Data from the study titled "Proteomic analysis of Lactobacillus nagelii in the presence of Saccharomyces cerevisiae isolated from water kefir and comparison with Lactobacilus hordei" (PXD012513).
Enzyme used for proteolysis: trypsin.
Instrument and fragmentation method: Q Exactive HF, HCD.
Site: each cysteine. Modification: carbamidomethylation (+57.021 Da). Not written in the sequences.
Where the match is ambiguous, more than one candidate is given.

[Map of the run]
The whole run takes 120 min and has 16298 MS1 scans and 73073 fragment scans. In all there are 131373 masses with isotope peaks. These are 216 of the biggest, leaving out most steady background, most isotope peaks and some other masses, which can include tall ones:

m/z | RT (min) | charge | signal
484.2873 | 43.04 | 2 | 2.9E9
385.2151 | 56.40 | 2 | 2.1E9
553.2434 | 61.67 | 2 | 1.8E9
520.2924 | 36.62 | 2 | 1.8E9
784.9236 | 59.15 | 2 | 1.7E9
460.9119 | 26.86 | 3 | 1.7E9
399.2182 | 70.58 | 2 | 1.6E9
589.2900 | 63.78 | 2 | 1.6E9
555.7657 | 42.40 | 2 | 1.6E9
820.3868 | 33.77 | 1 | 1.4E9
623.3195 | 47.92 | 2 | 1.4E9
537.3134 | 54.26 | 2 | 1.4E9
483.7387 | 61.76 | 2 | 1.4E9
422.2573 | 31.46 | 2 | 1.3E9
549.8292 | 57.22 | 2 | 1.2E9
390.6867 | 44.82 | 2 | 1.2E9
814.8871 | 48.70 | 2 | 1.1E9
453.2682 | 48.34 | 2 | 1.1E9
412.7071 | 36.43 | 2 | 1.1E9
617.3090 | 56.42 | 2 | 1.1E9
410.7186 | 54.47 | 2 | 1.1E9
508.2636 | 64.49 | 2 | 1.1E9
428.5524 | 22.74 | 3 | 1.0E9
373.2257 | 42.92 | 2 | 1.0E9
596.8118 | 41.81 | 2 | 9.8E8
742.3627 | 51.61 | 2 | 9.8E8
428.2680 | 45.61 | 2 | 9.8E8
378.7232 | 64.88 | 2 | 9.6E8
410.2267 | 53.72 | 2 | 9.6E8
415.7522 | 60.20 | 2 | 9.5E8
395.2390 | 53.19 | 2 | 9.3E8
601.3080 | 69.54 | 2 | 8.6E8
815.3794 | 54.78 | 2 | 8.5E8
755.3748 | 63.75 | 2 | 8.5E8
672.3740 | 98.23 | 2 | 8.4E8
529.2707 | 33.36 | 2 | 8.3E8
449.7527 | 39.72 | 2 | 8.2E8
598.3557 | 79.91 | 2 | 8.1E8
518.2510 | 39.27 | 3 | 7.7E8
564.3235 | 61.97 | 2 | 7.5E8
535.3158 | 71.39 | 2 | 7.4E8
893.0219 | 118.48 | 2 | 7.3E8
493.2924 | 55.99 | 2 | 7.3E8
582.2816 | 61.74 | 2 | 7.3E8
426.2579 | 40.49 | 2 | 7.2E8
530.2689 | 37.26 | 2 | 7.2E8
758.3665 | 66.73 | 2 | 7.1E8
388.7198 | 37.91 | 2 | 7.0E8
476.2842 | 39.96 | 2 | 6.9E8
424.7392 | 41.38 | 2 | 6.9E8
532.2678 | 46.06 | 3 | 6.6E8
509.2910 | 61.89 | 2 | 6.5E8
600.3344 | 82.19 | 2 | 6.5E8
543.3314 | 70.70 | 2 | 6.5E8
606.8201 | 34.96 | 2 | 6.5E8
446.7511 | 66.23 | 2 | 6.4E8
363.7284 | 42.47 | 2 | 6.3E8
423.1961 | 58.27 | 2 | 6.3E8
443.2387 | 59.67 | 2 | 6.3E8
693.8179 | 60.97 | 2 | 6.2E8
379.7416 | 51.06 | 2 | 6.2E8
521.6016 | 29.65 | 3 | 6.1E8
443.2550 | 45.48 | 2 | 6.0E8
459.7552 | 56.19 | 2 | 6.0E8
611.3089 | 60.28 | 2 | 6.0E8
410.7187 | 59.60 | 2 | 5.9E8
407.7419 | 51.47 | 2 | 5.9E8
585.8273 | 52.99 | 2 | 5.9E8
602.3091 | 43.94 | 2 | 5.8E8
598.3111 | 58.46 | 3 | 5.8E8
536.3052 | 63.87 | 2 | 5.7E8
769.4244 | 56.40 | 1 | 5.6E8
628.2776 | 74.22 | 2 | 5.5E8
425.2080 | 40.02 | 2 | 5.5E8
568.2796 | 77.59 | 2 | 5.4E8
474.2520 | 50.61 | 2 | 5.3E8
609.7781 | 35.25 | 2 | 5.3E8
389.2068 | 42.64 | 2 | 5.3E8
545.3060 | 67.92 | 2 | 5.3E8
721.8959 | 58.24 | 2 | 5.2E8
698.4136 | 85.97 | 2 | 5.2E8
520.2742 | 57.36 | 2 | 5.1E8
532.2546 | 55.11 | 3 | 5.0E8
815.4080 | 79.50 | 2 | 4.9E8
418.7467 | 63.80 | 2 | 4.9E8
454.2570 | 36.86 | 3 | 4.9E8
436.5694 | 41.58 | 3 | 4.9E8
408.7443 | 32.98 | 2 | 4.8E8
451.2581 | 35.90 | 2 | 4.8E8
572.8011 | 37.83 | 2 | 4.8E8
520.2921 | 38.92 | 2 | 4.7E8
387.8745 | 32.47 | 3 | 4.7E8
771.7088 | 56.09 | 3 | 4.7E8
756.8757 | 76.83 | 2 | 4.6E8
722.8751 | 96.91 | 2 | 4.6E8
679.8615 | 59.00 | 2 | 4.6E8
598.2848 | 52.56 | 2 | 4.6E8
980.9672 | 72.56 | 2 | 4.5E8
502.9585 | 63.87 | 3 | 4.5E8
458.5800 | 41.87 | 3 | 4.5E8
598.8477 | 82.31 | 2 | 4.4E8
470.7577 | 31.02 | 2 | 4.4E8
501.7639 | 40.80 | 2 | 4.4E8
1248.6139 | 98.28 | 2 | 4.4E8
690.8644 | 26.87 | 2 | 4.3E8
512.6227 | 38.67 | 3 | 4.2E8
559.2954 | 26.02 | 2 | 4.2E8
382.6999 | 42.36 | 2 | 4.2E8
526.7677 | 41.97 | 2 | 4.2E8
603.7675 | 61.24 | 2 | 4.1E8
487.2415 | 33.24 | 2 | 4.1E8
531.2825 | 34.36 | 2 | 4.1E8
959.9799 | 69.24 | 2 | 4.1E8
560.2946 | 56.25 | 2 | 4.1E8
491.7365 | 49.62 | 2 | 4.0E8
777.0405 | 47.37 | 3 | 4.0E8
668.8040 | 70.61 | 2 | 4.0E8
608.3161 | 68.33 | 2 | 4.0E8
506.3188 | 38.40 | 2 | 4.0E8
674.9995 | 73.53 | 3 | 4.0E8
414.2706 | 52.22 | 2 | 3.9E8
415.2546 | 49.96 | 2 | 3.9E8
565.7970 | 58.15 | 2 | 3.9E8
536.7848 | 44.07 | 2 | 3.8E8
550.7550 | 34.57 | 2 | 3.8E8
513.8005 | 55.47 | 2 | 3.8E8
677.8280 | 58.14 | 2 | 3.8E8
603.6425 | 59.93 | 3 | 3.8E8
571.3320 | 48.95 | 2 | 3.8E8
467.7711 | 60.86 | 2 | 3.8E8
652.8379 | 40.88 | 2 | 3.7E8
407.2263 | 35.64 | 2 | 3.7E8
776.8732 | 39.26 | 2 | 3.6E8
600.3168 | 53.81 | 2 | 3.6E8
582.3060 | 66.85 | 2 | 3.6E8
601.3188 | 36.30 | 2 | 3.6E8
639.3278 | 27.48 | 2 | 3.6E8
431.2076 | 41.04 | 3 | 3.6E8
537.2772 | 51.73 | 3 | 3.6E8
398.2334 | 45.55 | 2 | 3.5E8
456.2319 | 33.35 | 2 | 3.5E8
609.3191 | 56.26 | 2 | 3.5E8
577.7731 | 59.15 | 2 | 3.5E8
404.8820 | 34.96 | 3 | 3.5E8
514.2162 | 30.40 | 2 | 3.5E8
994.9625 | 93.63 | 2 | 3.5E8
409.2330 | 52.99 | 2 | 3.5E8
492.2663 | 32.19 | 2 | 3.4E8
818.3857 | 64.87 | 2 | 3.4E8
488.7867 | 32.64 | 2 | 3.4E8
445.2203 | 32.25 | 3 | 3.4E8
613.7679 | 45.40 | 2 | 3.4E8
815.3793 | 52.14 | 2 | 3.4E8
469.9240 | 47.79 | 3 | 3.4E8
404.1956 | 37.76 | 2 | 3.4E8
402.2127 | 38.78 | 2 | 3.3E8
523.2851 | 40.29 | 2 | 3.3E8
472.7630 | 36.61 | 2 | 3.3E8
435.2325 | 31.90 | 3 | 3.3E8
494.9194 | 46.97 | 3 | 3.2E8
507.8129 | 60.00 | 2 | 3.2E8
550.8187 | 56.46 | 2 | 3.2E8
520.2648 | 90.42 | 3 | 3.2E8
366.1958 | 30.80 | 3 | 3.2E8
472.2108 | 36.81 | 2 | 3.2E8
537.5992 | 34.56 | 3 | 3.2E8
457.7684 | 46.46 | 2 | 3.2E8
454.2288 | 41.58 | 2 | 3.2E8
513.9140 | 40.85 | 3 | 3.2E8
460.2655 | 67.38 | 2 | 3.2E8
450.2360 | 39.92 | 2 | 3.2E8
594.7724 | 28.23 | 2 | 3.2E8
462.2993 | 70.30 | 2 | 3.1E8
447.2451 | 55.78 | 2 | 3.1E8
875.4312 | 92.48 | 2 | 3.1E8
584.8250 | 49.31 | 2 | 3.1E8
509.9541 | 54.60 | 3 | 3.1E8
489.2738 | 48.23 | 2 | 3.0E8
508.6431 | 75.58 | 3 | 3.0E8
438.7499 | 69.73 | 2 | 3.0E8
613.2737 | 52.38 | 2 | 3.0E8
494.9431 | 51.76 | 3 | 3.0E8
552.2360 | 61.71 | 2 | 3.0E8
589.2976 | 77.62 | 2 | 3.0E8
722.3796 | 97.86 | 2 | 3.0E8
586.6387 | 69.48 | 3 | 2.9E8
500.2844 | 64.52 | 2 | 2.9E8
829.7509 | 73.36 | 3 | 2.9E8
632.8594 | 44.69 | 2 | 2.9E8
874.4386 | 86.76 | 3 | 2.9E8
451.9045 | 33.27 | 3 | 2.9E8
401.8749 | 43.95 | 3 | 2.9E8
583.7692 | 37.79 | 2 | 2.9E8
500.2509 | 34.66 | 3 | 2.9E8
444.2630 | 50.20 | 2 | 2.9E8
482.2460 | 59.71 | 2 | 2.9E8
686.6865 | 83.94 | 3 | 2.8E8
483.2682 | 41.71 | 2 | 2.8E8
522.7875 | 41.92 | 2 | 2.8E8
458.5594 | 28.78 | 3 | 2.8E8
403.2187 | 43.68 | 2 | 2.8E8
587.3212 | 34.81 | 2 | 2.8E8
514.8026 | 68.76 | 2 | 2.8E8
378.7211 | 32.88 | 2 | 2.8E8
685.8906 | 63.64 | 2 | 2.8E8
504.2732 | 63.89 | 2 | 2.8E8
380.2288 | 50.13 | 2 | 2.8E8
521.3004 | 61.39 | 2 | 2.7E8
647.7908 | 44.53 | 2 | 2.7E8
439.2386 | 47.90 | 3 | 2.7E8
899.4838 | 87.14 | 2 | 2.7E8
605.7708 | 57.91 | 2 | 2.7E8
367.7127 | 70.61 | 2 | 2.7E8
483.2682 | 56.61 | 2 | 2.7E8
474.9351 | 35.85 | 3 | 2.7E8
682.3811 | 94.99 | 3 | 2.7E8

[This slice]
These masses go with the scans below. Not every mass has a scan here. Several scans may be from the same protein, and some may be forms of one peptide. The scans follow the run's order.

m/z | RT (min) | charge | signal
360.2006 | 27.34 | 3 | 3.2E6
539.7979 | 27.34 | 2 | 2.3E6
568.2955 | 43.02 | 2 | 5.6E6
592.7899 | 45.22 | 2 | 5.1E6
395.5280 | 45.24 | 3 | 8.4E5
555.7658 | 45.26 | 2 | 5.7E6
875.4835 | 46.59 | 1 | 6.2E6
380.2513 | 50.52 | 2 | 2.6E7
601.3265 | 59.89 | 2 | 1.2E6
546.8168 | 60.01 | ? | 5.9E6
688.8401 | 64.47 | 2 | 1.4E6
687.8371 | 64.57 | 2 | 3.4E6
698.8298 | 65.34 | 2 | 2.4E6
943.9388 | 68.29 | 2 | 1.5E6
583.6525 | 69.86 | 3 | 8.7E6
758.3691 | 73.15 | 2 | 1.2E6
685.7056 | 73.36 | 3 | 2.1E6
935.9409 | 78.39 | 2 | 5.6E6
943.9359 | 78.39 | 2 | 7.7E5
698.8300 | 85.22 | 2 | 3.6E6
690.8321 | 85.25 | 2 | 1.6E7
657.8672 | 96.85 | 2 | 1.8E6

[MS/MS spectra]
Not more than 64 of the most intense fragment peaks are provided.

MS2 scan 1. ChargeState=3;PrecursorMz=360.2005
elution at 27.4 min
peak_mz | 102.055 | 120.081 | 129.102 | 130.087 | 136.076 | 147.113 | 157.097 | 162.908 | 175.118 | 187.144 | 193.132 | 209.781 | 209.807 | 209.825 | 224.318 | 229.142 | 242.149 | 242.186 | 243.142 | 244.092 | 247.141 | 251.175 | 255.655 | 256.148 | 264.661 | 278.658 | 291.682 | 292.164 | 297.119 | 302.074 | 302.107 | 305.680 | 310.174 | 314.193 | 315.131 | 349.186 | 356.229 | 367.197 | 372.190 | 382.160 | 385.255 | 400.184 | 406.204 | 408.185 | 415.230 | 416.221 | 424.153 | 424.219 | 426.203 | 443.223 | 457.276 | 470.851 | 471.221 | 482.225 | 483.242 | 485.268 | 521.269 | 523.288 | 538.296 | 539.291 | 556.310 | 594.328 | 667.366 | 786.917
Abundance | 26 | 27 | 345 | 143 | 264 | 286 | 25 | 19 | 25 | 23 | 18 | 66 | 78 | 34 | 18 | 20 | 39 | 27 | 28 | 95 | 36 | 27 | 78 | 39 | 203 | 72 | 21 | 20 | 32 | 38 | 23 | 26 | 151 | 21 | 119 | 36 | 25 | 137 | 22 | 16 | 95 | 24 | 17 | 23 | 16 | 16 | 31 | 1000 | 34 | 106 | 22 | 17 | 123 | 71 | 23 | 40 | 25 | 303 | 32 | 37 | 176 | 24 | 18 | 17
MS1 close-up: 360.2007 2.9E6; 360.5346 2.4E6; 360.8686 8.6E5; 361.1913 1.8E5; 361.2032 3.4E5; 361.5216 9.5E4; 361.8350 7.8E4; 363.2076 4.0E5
Fragment matches: y1 +K = 147.113 | y2 +Y = 310.174 | y3 +G = 367.197 | y4 +G = 424.219 | y5 +V = 523.288 | y6 +A = 594.328 | b2 +LK = 242.186 | b3 +N = 356.229 | b4 +E = 485.268 | b4(2+) = 243.142 | b5 +A = 556.310 | b5(2+) = 278.658 | y1-H2O = 129.102 | y1-NH3 = 130.087 | y2-H2O = 292.164 | y3-H2O = 349.186 | b5-H2O = 538.296 | a4 = 457.276 | int. VG = 157.097 | int. NE = 244.092 | int. NEA-H2O = 297.119 | int. NEA = 315.131 | int. KNE = 372.190 | int. KNEA = 443.223 | immonium E = 102.055 | immonium Y = 136.076
Sequences that fit: {"LKNEAVGGYK": "99%"}
Source protein: 2-keto-4-pentenoate hydratase (BSQ49_06885, A0A3S6QPL7, Liquorilactobacillus hordei)

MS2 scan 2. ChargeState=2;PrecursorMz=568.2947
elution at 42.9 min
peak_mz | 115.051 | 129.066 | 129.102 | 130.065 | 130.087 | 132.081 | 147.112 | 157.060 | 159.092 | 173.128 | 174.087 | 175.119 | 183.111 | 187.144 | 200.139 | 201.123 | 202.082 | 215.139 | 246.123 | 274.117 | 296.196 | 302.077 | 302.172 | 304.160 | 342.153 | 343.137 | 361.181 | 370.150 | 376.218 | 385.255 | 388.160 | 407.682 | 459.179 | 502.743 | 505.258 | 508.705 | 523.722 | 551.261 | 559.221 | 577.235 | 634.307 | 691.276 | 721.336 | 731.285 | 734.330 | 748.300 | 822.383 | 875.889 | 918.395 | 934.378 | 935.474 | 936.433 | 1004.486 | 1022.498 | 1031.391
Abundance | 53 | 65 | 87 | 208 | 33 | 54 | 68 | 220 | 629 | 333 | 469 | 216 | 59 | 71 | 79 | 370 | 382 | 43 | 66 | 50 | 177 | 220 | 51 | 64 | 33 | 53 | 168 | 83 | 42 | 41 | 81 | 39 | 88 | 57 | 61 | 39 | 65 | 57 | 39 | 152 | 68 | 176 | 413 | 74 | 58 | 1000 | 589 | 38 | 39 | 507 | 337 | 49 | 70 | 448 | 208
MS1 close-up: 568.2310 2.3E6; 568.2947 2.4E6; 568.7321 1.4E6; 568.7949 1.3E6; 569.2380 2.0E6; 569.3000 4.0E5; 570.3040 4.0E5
Fragment matches: y1 +K = 147.112 | y3 +TQ = 376.218 | y4 +E = 505.258 | y5 +E = 634.307 | y6 +S = 721.336 | y7 +T = 822.383 | y8 +L = 935.474 | y9 +S = 1022.498 | b2 +IS = 201.123 | y1-H2O = 129.102 | y1-NH3 = 130.087 | y9-H2O = 1004.486 | y9-H2O(2+) = 502.743 | b2-H2O = 183.111 | b3-H2O = 296.196 | a2 = 173.128 | int. SLT = 302.172
Sequences that fit: {"ISLTSEETQK": "99%"}
Source protein: 2-keto-4-pentenoate hydratase (BSQ49_06885, A0A3S6QPL7, Liquorilactobacillus hordei)

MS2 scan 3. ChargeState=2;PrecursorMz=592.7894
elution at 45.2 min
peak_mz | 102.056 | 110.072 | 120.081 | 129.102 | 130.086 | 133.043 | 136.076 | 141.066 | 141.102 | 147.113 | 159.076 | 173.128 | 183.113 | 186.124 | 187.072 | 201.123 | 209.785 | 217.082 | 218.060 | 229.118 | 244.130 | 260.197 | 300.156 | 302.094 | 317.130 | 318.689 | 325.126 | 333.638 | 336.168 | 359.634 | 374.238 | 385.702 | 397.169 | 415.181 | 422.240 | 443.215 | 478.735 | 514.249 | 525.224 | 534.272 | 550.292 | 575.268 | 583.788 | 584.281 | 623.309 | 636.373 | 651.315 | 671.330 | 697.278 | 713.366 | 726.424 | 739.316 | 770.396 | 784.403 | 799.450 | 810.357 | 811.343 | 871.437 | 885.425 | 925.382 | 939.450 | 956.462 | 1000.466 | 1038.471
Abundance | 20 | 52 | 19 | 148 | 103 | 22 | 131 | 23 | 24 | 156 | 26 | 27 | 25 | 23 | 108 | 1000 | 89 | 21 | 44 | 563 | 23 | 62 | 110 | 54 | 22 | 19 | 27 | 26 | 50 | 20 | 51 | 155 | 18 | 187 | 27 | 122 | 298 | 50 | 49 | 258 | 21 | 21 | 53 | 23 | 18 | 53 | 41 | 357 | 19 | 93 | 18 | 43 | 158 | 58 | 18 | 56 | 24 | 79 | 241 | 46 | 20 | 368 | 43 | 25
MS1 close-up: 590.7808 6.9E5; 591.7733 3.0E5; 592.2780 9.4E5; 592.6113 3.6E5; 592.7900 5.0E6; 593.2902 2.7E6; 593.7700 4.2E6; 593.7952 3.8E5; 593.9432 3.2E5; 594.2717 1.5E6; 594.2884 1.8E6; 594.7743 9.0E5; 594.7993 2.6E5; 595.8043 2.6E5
Fragment matches: y1 +K = 147.113 | y2 +L = 260.197 | y3 +N = 374.238 | y4 +C = 534.272 | y5 +H = 671.330 | y5(2+) = 336.168 | y6 +V = 770.396 | y6(2+) = 385.702 | y7 +D = 885.425 | y7(2+) = 443.215 | y8 +A = 956.462 | y8(2+) = 478.735 | b2 +DL = 229.118 | b3 +A = 300.156 | b4 +D = 415.181 | b5 +V = 514.249 | b6 +H = 651.315 | b7 +C = 811.343 | b8 +N = 925.382 | b9 +L = 1038.471 | y1-H2O = 129.102 | y1-NH3 = 130.086 | b4-H2O = 397.169 | a2 = 201.123 | parent-H2O(2+) = 583.788 | parent-NH3(2+) = 584.281 | int. HCNL = 525.224 | immonium H = 110.072 | immonium C(cam) = 133.043
Sequences that fit: {"DLADVHCNLK": "99%"}
Source protein: 2-keto-4-pentenoate hydratase (BSQ49_06885, A0A3S6QPL7, Liquorilactobacillus hordei)
Likely also present: ADESAYQQFK, charge 2, m/z 593.77; its peaks: b2 = 187.072 | y3 = 422.240 | y5 = 713.366 | y6 = 784.403 | y7 = 871.437

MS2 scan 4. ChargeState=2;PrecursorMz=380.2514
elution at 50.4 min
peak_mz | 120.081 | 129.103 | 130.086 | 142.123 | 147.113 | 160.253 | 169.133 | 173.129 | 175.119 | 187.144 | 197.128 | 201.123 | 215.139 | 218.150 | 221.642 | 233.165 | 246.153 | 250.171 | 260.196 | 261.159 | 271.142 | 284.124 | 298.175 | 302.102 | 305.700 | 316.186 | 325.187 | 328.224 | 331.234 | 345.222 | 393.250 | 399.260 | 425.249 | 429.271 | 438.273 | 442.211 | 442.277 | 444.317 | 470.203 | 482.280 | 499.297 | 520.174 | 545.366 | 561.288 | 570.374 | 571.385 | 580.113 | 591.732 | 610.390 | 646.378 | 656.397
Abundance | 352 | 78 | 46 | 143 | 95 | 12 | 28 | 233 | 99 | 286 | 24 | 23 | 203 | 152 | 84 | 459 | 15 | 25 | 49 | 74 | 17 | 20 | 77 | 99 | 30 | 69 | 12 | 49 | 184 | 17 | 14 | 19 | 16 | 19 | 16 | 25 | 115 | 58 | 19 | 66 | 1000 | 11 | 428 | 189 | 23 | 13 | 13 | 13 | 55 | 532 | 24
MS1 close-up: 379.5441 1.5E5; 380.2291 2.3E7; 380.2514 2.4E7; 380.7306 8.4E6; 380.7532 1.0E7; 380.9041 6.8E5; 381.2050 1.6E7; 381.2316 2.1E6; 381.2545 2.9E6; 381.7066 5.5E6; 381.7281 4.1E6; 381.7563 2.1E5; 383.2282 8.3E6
Fragment matches: y1 +K = 147.113 | y2 +A = 218.150 | y3 +L = 331.234 | y4 +I = 444.317 | y5 +T = 545.366 | b2 +IT = 215.139 | b3 +T = 316.186 | b4 +I = 429.271 | y1-H2O = 129.103 | y1-NH3 = 130.086 | y2-NH3 = 201.123 | b2-H2O = 197.128 | b3-H2O = 298.175 | a2 = 187.144 | int. TIL = 328.224 | int. TILA = 399.260
Sequences that fit: {"ITTILAK": "99%"}
Source protein: D-3-phosphoglycerate dehydrogenase (BSQ49_11115, A0A3Q8CDC4, Liquorilactobacillus hordei)

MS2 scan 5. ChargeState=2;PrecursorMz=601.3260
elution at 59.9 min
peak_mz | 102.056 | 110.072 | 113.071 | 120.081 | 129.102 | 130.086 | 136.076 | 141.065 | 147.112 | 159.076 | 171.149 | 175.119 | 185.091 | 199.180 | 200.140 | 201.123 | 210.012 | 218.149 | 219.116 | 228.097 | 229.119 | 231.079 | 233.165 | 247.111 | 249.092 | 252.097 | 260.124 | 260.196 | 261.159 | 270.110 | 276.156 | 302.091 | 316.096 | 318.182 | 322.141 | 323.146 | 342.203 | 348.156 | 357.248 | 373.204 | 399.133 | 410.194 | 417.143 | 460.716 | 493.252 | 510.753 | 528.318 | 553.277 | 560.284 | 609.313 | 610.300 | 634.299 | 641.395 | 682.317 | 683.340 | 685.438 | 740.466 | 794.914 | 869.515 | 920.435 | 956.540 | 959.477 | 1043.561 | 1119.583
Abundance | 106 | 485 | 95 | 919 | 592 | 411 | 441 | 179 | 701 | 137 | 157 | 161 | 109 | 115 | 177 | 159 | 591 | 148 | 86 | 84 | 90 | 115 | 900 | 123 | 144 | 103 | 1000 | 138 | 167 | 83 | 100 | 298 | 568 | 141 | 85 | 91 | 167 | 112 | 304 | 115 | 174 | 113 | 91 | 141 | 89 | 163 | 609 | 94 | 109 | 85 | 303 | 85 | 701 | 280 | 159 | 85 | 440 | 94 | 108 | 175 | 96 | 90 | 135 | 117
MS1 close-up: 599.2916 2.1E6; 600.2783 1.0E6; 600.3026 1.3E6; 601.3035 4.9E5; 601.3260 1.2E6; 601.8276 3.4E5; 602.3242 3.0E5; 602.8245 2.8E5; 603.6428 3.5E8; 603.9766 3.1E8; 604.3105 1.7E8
Fragment matches: y1 +K = 147.112 | y2 +L = 260.196 | y3 +P = 357.248 | y5 +GN = 528.318 | y6 +L = 641.395 | y7 +V = 740.466 | y8 +E = 869.515 | y9 +S = 956.540 | y10 +S = 1043.561 | b2 +GT = 159.076 | y1-H2O = 129.102 | y1-NH3 = 130.086 | b2-H2O = 141.065 | b3-H2O = 228.097 | int. EVL = 342.203 | immonium E = 102.056
Sequences that fit: {"GTSSEVLGNPLK": "99%"}
Source protein: 2-keto-4-pentenoate hydratase (BSQ49_06885, A0A3S6QPL7, Liquorilactobacillus hordei)

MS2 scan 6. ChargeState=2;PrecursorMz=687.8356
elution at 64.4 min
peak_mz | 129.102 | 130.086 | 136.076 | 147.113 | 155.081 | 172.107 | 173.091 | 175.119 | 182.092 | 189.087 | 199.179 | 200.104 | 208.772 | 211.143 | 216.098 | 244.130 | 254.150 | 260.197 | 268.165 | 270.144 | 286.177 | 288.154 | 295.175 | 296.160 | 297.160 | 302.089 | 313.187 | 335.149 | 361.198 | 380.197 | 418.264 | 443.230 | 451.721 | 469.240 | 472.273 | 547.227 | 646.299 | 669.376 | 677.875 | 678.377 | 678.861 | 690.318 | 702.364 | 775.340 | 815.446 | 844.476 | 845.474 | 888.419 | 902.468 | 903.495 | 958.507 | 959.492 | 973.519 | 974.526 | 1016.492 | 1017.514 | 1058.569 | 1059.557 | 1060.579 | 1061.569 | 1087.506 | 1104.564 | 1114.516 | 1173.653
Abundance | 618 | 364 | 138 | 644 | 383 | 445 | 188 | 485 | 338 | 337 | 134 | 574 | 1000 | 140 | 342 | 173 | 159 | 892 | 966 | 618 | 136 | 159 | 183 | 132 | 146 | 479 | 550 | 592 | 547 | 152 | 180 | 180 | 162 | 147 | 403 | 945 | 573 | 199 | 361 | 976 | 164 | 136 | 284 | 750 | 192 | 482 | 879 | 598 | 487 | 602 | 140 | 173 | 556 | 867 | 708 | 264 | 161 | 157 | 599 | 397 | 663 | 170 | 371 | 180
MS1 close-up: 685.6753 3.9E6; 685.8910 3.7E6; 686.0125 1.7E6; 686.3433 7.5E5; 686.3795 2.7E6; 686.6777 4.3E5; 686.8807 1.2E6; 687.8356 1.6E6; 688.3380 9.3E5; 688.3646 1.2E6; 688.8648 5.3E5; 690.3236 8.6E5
Fragment matches: y1 +R = 175.119 | y2 +C = 335.149 | y4 +PD = 547.227 | y5 +V = 646.299 | y6 +E = 775.340 | y7 +L = 888.419 | y9 +GA = 1016.492 | y10 +A = 1087.506 | b2 +TS = 189.087 | b3 +V = 288.154 | b3-H2O = 270.144 | b6-H2O = 469.240 | int. AGA = 200.104 | int. AGAL = 313.187
Sequences that fit: {"TSVAGALEVPDCR": "99%"}
Source protein: 2-keto-4-pentenoate hydratase (BSQ49_06885, A0A3S6QPL7, Liquorilactobacillus hordei)

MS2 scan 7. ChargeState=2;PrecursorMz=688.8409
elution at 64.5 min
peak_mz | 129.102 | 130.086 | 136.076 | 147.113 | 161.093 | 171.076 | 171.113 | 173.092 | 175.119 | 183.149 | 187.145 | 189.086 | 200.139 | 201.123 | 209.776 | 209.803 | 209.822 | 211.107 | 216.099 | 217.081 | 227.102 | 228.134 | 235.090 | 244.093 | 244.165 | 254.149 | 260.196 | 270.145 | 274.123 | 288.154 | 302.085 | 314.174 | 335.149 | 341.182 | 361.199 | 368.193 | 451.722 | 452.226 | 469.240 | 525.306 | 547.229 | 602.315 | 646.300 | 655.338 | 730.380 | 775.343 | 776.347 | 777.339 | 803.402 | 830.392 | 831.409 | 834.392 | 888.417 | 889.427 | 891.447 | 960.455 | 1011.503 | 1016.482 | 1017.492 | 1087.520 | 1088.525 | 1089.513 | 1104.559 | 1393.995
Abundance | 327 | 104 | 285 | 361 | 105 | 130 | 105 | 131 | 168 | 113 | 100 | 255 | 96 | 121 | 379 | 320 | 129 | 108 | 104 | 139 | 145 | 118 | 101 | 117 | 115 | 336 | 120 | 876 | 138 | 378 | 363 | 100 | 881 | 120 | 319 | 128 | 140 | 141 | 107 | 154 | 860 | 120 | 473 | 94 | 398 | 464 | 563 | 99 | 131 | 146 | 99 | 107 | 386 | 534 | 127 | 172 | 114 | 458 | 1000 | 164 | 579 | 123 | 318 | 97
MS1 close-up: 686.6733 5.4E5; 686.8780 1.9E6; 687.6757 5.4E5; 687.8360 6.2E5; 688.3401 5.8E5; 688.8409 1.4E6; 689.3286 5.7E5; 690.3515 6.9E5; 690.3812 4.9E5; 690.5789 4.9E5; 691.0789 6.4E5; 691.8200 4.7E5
Fragment matches: y1 +R = 175.119 | y2 +C = 335.149 | y4 +PD = 547.229 | y5 +V = 646.300 | y6 +E = 775.343 | y7 +L = 888.417 | y9 +GA = 1016.482 | y10 +A = 1087.520 | b2 +TS = 189.086 | b3 +V = 288.154 | b2-H2O = 171.076 | b3-H2O = 270.145 | b4-H2O = 341.182 | b6-H2O = 469.240 | a2 = 161.093 | int. VAG = 228.134 | y6 13C = 776.347 | y7 13C = 889.427 | y9 13C = 1017.492 | y10 13C = 1088.525
Sequences that fit: {"TSVAGALEVPDCR at M+2": "99%"}
Source protein: 2-keto-4-pentenoate hydratase (BSQ49_06885, A0A3S6QPL7, Liquorilactobacillus hordei)

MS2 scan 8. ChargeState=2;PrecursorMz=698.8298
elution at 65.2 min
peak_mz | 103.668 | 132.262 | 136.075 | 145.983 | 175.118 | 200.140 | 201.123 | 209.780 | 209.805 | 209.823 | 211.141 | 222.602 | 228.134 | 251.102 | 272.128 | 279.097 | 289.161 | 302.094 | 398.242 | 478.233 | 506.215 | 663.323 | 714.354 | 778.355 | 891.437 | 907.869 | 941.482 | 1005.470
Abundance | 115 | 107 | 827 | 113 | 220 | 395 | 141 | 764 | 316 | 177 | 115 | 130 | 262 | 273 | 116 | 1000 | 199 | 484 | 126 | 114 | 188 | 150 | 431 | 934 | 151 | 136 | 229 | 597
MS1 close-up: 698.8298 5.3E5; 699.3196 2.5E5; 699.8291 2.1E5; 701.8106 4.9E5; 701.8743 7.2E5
Fragment matches: y1 +R = 175.118 | y2 +N = 289.161 | y5 +NM[+15.9949]I = 663.323 | y6 +D = 778.355 | y7 +I = 891.437 | y8 +N = 1005.470 | b2 +YD = 279.097 | b4 +IN = 506.215 | y6-CH4SO = 714.354 | y8-CH4SO = 941.482 | a2 = 251.102 | int. IN-CO = 200.140 | int. IN = 228.134 | immonium Y = 136.075
Sequences that fit: {"YDINIDNM[+15.9949]INR": "99%"}
Source protein: D-3-phosphoglycerate dehydrogenase (BSQ49_11115, A0A3Q8CDC4, Liquorilactobacillus hordei)

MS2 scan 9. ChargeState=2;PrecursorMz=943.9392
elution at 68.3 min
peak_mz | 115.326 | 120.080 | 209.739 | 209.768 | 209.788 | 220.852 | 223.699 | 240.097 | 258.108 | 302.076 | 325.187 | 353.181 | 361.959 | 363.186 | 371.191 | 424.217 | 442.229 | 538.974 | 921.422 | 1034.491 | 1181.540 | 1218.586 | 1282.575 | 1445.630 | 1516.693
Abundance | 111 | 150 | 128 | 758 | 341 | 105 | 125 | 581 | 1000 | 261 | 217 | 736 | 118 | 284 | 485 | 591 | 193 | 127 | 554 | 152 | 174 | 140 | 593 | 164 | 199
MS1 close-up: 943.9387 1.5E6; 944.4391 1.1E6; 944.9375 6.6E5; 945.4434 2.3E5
Fragment matches: y3 +SEK = 363.186 | y8 = 921.422 | y9 +I = 1034.491 | y10 +M[+15.9949] = 1181.540 | y11 +T = 1282.575 | y12 +Y = 1445.630 | y13 +A = 1516.693 | b2 +EQ = 258.108 | b3 +I = 371.191 | b4 +A = 442.229 | y11-CH4SO = 1218.586 | b2-H2O = 240.097 | b3-H2O = 353.181 | b4-H2O = 424.217
Sequences that fit: {"EQIAYTM[+15.9949]IDTDNISEK": "95%"}
Source protein: D-3-phosphoglycerate dehydrogenase (BSQ49_11115, A0A3Q8CDC4, Liquorilactobacillus hordei)

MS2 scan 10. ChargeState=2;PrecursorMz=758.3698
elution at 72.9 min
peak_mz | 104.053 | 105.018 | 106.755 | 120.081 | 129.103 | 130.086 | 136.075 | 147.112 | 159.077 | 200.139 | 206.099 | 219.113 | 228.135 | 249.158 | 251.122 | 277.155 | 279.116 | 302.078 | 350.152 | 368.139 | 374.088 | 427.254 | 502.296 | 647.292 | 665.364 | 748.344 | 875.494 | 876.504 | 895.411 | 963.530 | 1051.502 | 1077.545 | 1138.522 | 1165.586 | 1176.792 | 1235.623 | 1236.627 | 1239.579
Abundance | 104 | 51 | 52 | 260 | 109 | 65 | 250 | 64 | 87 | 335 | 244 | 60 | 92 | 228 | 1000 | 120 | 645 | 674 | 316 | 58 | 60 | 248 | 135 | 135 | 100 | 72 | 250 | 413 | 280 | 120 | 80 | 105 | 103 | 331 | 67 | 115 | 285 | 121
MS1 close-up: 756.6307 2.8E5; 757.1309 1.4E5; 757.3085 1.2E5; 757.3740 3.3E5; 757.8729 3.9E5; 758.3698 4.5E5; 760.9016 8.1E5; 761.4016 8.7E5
Fragment matches: y1 +K = 147.112 | y5 = 502.296 | y6 +Y = 665.364 | y8 +PL = 875.494 | y10 +DS = 1077.545 | y12 +AS = 1235.623 | b2 +MF = 279.116 | b3 +A = 350.152 | y1-H2O = 129.103 | y1-NH3 = 130.086 | a2 = 251.122 | int. AS = 159.077 | int. QV-CO = 200.139 | int. FA = 219.113 | int. QV = 228.135 | int. LY-CO = 249.158 | int. LY = 277.155 | immonium M = 104.053 | immonium F = 120.081 | immonium Y = 136.075 | y8 13C = 876.504 | y12 13C = 1236.627
Sequences that fit: {"MFASDSPLYGAQVK at M+2": "99%"}
Source protein: 2-keto-4-pentenoate hydratase (BSQ49_06885, A0A3S6QPL7, Liquorilactobacillus hordei)

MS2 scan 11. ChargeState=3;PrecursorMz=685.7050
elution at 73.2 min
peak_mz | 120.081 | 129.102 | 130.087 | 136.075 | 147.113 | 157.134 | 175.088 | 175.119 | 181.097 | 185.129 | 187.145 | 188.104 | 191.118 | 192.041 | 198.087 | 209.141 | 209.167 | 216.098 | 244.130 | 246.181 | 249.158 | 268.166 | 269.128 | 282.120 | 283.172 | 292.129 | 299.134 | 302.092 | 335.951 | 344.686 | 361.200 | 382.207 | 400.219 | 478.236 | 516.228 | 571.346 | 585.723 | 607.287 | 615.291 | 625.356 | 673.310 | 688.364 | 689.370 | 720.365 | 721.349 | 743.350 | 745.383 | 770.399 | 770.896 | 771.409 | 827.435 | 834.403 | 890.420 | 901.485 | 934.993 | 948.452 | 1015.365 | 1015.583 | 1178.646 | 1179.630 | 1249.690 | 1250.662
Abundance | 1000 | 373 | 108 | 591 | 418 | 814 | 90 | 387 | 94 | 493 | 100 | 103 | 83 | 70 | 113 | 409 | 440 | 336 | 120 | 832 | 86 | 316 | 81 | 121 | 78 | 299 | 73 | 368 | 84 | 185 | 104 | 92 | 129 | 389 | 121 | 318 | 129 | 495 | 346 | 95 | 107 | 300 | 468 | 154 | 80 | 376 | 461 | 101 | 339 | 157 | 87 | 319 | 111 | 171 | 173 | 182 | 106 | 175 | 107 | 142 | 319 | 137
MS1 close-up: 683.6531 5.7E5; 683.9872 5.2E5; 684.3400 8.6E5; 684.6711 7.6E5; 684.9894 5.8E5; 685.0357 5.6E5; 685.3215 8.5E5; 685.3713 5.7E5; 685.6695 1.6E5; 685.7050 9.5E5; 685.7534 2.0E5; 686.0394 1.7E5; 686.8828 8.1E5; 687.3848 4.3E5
Fragment matches: y1 +K = 147.113 | y2 +V = 246.181 | y5 +PLD = 571.346 | y9 = 1015.583 | y10 +Y = 1178.646 | y11 +A = 1249.690 | y12(2+) +Q = 689.370 | y13(2+) +Y = 770.896 | y16(2+) +NTL = 934.993 | b2 +LA = 185.129 | b4 +NT = 400.219 | y1-H2O = 129.102 | y1-NH3 = 130.087 | b4-H2O = 382.207 | a2 = 157.134 | immonium Y = 136.075
Sequences that fit: {"LANTLYQAYTTNKPLDVK at M+2": "99%"}
Source protein: 2-keto-4-pentenoate hydratase (BSQ49_06885, A0A3S6QPL7, Liquorilactobacillus hordei)

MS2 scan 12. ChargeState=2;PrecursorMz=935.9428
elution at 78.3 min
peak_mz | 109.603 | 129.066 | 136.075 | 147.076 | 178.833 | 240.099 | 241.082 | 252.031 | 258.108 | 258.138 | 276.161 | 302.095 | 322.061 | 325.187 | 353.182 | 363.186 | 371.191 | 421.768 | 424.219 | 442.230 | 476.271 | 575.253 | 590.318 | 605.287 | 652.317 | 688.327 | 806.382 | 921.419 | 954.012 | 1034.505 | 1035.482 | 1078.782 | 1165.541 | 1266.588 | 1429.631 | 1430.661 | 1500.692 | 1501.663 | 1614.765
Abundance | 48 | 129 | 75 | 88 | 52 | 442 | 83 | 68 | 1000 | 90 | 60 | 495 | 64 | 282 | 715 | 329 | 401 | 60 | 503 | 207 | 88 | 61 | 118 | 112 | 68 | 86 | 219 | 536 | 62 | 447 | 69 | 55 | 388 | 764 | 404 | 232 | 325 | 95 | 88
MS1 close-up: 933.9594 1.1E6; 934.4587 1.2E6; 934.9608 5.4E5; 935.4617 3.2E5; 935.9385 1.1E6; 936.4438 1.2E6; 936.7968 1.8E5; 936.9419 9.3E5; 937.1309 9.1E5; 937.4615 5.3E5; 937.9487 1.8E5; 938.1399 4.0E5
Against scan 9, the neutral mass is about 15.99 Da lighter. Shared peaks include scan 9's b2, b3, b4, y3, y8 and y9. Shifted by that mass: scan 9's y10 to 1165.541, y11 to 1266.588, y12 to 1429.631, y13 to 1500.692.
Fragment matches: y3 +SEK = 363.186 | y4 +I = 476.271 | y5 +N = 590.318 | y7 +TD = 806.382 | y8 +D = 921.419 | y9 +I = 1034.505 | y10 +M = 1165.541 | y11 +T = 1266.588 | y12 +Y = 1429.631 | y13 +A = 1500.692 | b2 +EQ = 258.108 | b3 +I = 371.191 | b4 +A = 442.230 | b5 +Y = 605.287 | b2-H2O = 240.099 | b2-NH3 = 241.082 | b3-H2O = 353.182 | b4-H2O = 424.219 | b6-H2O = 688.327 | immonium Y = 136.075
Sequences that fit: {"EQIAYTMIDTDNISEK": "99%"}
Source protein: D-3-phosphoglycerate dehydrogenase (BSQ49_11115, A0A3Q8CDC4, Liquorilactobacillus hordei)

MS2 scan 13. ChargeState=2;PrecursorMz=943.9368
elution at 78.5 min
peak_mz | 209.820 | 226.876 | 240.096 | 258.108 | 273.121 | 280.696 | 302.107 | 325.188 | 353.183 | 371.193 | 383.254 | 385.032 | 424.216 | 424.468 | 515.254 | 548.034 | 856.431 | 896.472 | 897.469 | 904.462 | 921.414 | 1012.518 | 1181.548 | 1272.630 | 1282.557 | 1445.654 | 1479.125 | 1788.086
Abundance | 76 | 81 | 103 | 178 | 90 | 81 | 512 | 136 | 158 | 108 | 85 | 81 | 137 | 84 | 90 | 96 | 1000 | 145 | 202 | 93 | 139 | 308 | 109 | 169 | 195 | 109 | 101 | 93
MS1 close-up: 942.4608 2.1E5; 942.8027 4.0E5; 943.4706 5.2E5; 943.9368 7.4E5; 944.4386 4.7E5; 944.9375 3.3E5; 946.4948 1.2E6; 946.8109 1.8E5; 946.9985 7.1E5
The same precursor as scan 9, but 10 min later. Shared peaks include scan 9's b2, b3, y8, y10 and y12.
Fragment matches: y8 = 921.414 | y10 +M[+15.9949]I = 1181.548 | y12 +YT = 1445.654 | b2 +EQ = 258.108 | b3 +I = 371.193 | b2-H2O = 240.096 | b3-H2O = 353.183 | b4-H2O = 424.216
Sequences that fit: {"EQIAYTM[+15.9949]IDTDNISEK": "90%"}
Source protein: D-3-phosphoglycerate dehydrogenase (BSQ49_11115, A0A3Q8CDC4, Liquorilactobacillus hordei)

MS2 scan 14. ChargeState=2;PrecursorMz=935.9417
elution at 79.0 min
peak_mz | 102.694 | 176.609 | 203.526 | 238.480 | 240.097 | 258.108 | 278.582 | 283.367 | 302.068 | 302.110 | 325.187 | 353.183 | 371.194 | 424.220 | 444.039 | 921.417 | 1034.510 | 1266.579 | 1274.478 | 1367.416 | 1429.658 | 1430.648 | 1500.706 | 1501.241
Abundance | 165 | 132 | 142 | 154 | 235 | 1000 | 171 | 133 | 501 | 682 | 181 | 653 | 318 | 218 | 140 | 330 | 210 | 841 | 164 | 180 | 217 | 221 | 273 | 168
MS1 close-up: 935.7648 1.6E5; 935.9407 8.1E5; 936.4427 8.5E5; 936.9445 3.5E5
Same precursor as scan 12. The peaks in common include scan 12's b2, b3, y8, y9, y11, y12 and y13.
Fragment matches: y8 = 921.417 | y9 +I = 1034.510 | y11 +TM = 1266.579 | y12 +Y = 1429.658 | y13 +A = 1500.706 | b2 +EQ = 258.108 | b3 +I = 371.194 | b2-H2O = 240.097 | b3-H2O = 353.183 | b4-H2O = 424.220
Sequences that fit: {"EQIAYTMIDTDNISEK": "90%"}
Source protein: D-3-phosphoglycerate dehydrogenase (BSQ49_11115, A0A3Q8CDC4, Liquorilactobacillus hordei)

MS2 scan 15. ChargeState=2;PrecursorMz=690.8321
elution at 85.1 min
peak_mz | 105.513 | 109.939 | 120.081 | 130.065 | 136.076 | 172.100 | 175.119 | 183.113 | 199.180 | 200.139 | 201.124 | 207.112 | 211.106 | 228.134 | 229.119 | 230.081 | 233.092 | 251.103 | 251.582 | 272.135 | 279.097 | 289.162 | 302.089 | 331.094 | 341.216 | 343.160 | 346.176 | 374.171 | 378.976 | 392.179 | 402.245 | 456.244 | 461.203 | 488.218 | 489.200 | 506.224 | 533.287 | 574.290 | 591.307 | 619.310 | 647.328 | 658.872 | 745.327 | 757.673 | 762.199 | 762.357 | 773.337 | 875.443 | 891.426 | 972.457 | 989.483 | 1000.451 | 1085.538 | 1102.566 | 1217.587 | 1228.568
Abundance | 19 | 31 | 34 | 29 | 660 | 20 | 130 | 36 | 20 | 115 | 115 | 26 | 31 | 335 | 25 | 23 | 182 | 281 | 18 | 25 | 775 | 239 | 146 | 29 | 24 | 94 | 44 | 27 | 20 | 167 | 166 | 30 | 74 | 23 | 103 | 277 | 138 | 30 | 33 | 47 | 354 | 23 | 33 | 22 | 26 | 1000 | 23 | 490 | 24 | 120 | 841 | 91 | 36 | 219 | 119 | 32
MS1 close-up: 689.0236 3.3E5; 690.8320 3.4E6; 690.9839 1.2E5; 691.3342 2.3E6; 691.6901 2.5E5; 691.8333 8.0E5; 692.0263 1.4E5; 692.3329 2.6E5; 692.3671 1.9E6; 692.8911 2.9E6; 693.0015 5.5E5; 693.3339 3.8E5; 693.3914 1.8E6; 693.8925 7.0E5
Compared with scan 8, the neutral mass is about 16.00 Da lighter. Shared peaks include that scan's b2, b4, y1 and y2. Shifted by that mass: scan 8's y5 to 647.328, y6 to 762.357, y7 to 875.443, y8 to 989.483.
Fragment matches: y1 +R = 175.119 | y2 +N = 289.162 | y3 +I = 402.245 | y4 +M = 533.287 | y5 +N = 647.328 | y6 +D = 762.357 | y7 +I = 875.443 | y8 +N = 989.483 | y9 +I = 1102.566 | y10 +D = 1217.587 | b2 +YD = 279.097 | b3 +I = 392.179 | b4 +N = 506.224 | b5 +I = 619.310 | y2-NH3 = 272.135 | y6-NH3 = 745.327 | y8-NH3 = 972.457 | y9-NH3 = 1085.538 | b3-H2O = 374.171 | b4-H2O = 488.218 | b4-NH3 = 489.200 | a2 = 251.103 | int. IN-CO = 200.139 | int. DI-CO = 201.124 | int. IN = 228.134 | int. DI = 229.119 | int. INI = 341.216 | int. DIN = 343.160 | int. DINI = 456.244 | immonium Y = 136.076
Sequences that fit: {"YDINIDNMINR": "99%"}
Source protein: D-3-phosphoglycerate dehydrogenase (BSQ49_11115, A0A3Q8CDC4, Liquorilactobacillus hordei)

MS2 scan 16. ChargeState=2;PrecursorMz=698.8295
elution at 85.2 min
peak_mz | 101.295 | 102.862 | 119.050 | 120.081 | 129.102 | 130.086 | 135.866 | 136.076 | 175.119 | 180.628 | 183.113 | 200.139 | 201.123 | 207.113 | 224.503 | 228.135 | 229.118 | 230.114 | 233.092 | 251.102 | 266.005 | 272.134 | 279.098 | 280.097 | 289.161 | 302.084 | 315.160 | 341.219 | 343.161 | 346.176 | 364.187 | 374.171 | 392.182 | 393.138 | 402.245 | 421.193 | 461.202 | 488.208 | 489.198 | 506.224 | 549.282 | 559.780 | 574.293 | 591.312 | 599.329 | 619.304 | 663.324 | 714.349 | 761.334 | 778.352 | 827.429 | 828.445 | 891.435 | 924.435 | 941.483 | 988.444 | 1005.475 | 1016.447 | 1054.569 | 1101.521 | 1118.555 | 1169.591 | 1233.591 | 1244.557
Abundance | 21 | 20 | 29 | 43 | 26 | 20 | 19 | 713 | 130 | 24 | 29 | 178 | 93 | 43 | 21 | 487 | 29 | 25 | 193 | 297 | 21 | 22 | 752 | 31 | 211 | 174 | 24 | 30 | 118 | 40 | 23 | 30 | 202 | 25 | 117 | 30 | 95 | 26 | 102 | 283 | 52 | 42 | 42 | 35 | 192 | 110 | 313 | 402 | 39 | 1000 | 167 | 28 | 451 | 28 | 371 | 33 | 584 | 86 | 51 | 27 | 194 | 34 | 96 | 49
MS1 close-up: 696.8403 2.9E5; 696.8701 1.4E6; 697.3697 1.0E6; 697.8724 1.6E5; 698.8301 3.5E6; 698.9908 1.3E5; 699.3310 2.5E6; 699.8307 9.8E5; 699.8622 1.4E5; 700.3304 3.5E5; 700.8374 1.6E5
The same precursor as scan 8, but 20 min later. Shared peaks include scan 8's b2, b4, y1, y2, y5, y6, y7 and y8.
Fragment matches: y1 +R = 175.119 | y2 +N = 289.161 | y3 +I = 402.245 | y4 +M[+15.9949] = 549.282 | y5 +N = 663.324 | y6 +D = 778.352 | y7 +I = 891.435 | y8 +N = 1005.475 | y9 +I = 1118.555 | y9(2+) = 559.780 | y10 +D = 1233.591 | b2 +YD = 279.098 | b3 +I = 392.182 | b4 +N = 506.224 | b5 +I = 619.304 | y2-NH3 = 272.134 | y5-CH4SO = 599.329 | y6-CH4SO = 714.349 | y6-NH3 = 761.334 | y8-CH4SO = 941.483 | y8-NH3 = 988.444 | y9-CH4SO = 1054.569 | y9-NH3 = 1101.521 | y10-CH4SO = 1169.591 | b3-H2O = 374.171 | b4-H2O = 488.208 | b4-NH3 = 489.198 | a2 = 251.102 | a3 = 364.187 | a5 = 591.312 | int. IN-CO = 200.139 | int. DI-CO = 201.123 | int. IN = 228.135 | int. DI = 229.118 | int. INI = 341.219 | int. DIN = 343.161 | immonium Y = 136.076
Sequences that fit: {"YDINIDNM[+15.9949]INR": "99%"}
Source protein: D-3-phosphoglycerate dehydrogenase (BSQ49_11115, A0A3Q8CDC4, Liquorilactobacillus hordei)

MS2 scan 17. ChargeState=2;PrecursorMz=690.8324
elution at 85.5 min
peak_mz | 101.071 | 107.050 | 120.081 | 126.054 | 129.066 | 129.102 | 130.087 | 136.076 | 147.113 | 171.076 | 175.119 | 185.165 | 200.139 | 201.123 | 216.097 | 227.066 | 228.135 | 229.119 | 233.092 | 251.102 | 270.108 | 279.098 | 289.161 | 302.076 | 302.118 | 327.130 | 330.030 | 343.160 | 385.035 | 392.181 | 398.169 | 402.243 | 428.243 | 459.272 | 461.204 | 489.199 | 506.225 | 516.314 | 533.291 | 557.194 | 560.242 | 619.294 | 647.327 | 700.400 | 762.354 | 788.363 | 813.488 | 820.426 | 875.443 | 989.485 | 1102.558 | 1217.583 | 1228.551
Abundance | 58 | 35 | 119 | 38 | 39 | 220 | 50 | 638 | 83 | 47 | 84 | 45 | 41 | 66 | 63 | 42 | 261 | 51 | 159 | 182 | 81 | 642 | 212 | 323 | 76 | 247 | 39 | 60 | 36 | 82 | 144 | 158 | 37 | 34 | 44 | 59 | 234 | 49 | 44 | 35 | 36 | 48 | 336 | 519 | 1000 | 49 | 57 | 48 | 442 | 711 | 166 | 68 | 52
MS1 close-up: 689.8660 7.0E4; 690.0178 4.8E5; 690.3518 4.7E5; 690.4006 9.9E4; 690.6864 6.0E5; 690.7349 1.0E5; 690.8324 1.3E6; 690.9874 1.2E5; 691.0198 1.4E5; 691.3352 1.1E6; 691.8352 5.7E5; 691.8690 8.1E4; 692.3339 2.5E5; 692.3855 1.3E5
Same precursor as scan 15 and at about the same time. Recurring here: that scan's y3, y4, y5, y6, y7, y8, y9 and y10.
Fragment matches: y1 +R = 175.119 | y2 +N = 289.161 | y3 +I = 402.243 | y4 +M = 533.291 | y5 +N = 647.327 | y6 +D = 762.354 | y7 +I = 875.443 | y8 +N = 989.485 | y9 +I = 1102.558 | y10 +D = 1217.583 | b2 +YD = 279.098 | b3 +I = 392.181 | b4 +N = 506.225 | b4-NH3 = 489.199 | a2 = 251.102 | int. IN-CO = 200.139 | int. DI-CO = 201.123 | int. IN = 228.135 | int. DI = 229.119 | int. DIN = 343.160 | immonium Y = 136.076
Sequences that fit: {"YDINIDNMINR": "99%"}
Source protein: D-3-phosphoglycerate dehydrogenase (BSQ49_11115, A0A3Q8CDC4, Liquorilactobacillus hordei)

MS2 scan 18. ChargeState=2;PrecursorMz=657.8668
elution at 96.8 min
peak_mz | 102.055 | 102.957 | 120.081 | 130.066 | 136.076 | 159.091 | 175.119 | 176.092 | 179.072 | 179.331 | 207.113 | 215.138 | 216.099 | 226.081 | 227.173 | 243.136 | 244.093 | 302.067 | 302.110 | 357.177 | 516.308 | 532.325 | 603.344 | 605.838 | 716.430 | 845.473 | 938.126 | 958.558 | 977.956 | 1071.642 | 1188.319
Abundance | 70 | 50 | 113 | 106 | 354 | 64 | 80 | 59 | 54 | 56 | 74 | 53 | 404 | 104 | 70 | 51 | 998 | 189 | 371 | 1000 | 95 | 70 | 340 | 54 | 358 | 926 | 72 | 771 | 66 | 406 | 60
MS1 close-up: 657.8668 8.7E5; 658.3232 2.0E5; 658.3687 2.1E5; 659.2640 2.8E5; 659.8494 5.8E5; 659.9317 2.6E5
Fragment matches: y1 +R = 175.119 | y5 = 603.344 | y6 +I = 716.430 | y7 +E = 845.473 | y8 +I = 958.558 | y9 +L = 1071.642 | b2 +NE = 244.093 | b3 +L = 357.177 | b2-H2O = 226.081 | a2 = 216.099 | int. EL-CO = 215.138 | int. LI = 227.173 | int. EL = 243.136 | immonium E = 102.055
Sequences that fit: {"NELIEISEVIR": "99%"}
Source protein: D-3-phosphoglycerate dehydrogenase (BSQ49_11115, A0A3Q8CDC4, Liquorilactobacillus hordei)

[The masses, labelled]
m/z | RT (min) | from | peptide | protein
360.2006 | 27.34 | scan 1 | LKNEAVGGYK | 2-keto-4-pentenoate hydratase (A0A3S6QPL7)
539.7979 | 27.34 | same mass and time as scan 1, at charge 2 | LKNEAVGGYK | 2-keto-4-pentenoate hydratase (A0A3S6QPL7)
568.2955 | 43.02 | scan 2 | ISLTSEETQK | 2-keto-4-pentenoate hydratase (A0A3S6QPL7)
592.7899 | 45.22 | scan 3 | DLADVHCNLK | 2-keto-4-pentenoate hydratase (A0A3S6QPL7)
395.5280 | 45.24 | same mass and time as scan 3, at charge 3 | DLADVHCNLK | 2-keto-4-pentenoate hydratase (A0A3S6QPL7)
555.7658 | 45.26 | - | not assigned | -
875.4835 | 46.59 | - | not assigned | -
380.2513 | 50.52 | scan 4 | ITTILAK | D-3-phosphoglycerate dehydrogenase (A0A3Q8CDC4)
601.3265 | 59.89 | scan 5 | GTSSEVLGNPLK | 2-keto-4-pentenoate hydratase (A0A3S6QPL7)
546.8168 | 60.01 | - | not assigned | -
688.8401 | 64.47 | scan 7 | TSVAGALEVPDCR at M+2 | 2-keto-4-pentenoate hydratase (A0A3S6QPL7)
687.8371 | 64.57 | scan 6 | TSVAGALEVPDCR | 2-keto-4-pentenoate hydratase (A0A3S6QPL7)
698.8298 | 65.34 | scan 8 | YDINIDNM[+15.9949]INR | D-3-phosphoglycerate dehydrogenase (A0A3Q8CDC4)
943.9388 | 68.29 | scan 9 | EQIAYTM[+15.9949]IDTDNISEK | D-3-phosphoglycerate dehydrogenase (A0A3Q8CDC4)
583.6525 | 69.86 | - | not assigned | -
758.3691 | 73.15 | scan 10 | MFASDSPLYGAQVK at M+2 | 2-keto-4-pentenoate hydratase (A0A3S6QPL7)
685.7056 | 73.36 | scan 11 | LANTLYQAYTTNKPLDVK at M+2 | 2-keto-4-pentenoate hydratase (A0A3S6QPL7)
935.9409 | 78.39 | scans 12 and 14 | EQIAYTMIDTDNISEK | D-3-phosphoglycerate dehydrogenase (A0A3Q8CDC4)
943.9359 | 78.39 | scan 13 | EQIAYTM[+15.9949]IDTDNISEK | D-3-phosphoglycerate dehydrogenase (A0A3Q8CDC4)
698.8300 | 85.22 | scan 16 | YDINIDNM[+15.9949]INR | D-3-phosphoglycerate dehydrogenase (A0A3Q8CDC4)
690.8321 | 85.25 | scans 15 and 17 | YDINIDNMINR | D-3-phosphoglycerate dehydrogenase (A0A3Q8CDC4)
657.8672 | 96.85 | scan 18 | NELIEISEVIR | D-3-phosphoglycerate dehydrogenase (A0A3Q8CDC4)

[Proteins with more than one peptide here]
- Scans 1, 2, 3, 5, 6, 7, 10 and 11: 7 peptides of 2-keto-4-pentenoate hydratase (BSQ49_06885, A0A3S6QPL7, Liquorilactobacillus hordei). These scans cover residues 18-35, 57-90, 135-147, 187-196 and 205-216 of its 271 residues.
- Scans 4, 8, 9, 12, 13, 14, 15, 16, 17 and 18: 4 peptides of D-3-phosphoglycerate dehydrogenase (BSQ49_11115, A0A3Q8CDC4, Liquorilactobacillus hordei). These scans cover residues 331-348, 351-366 and 373-383 of its 391 residues.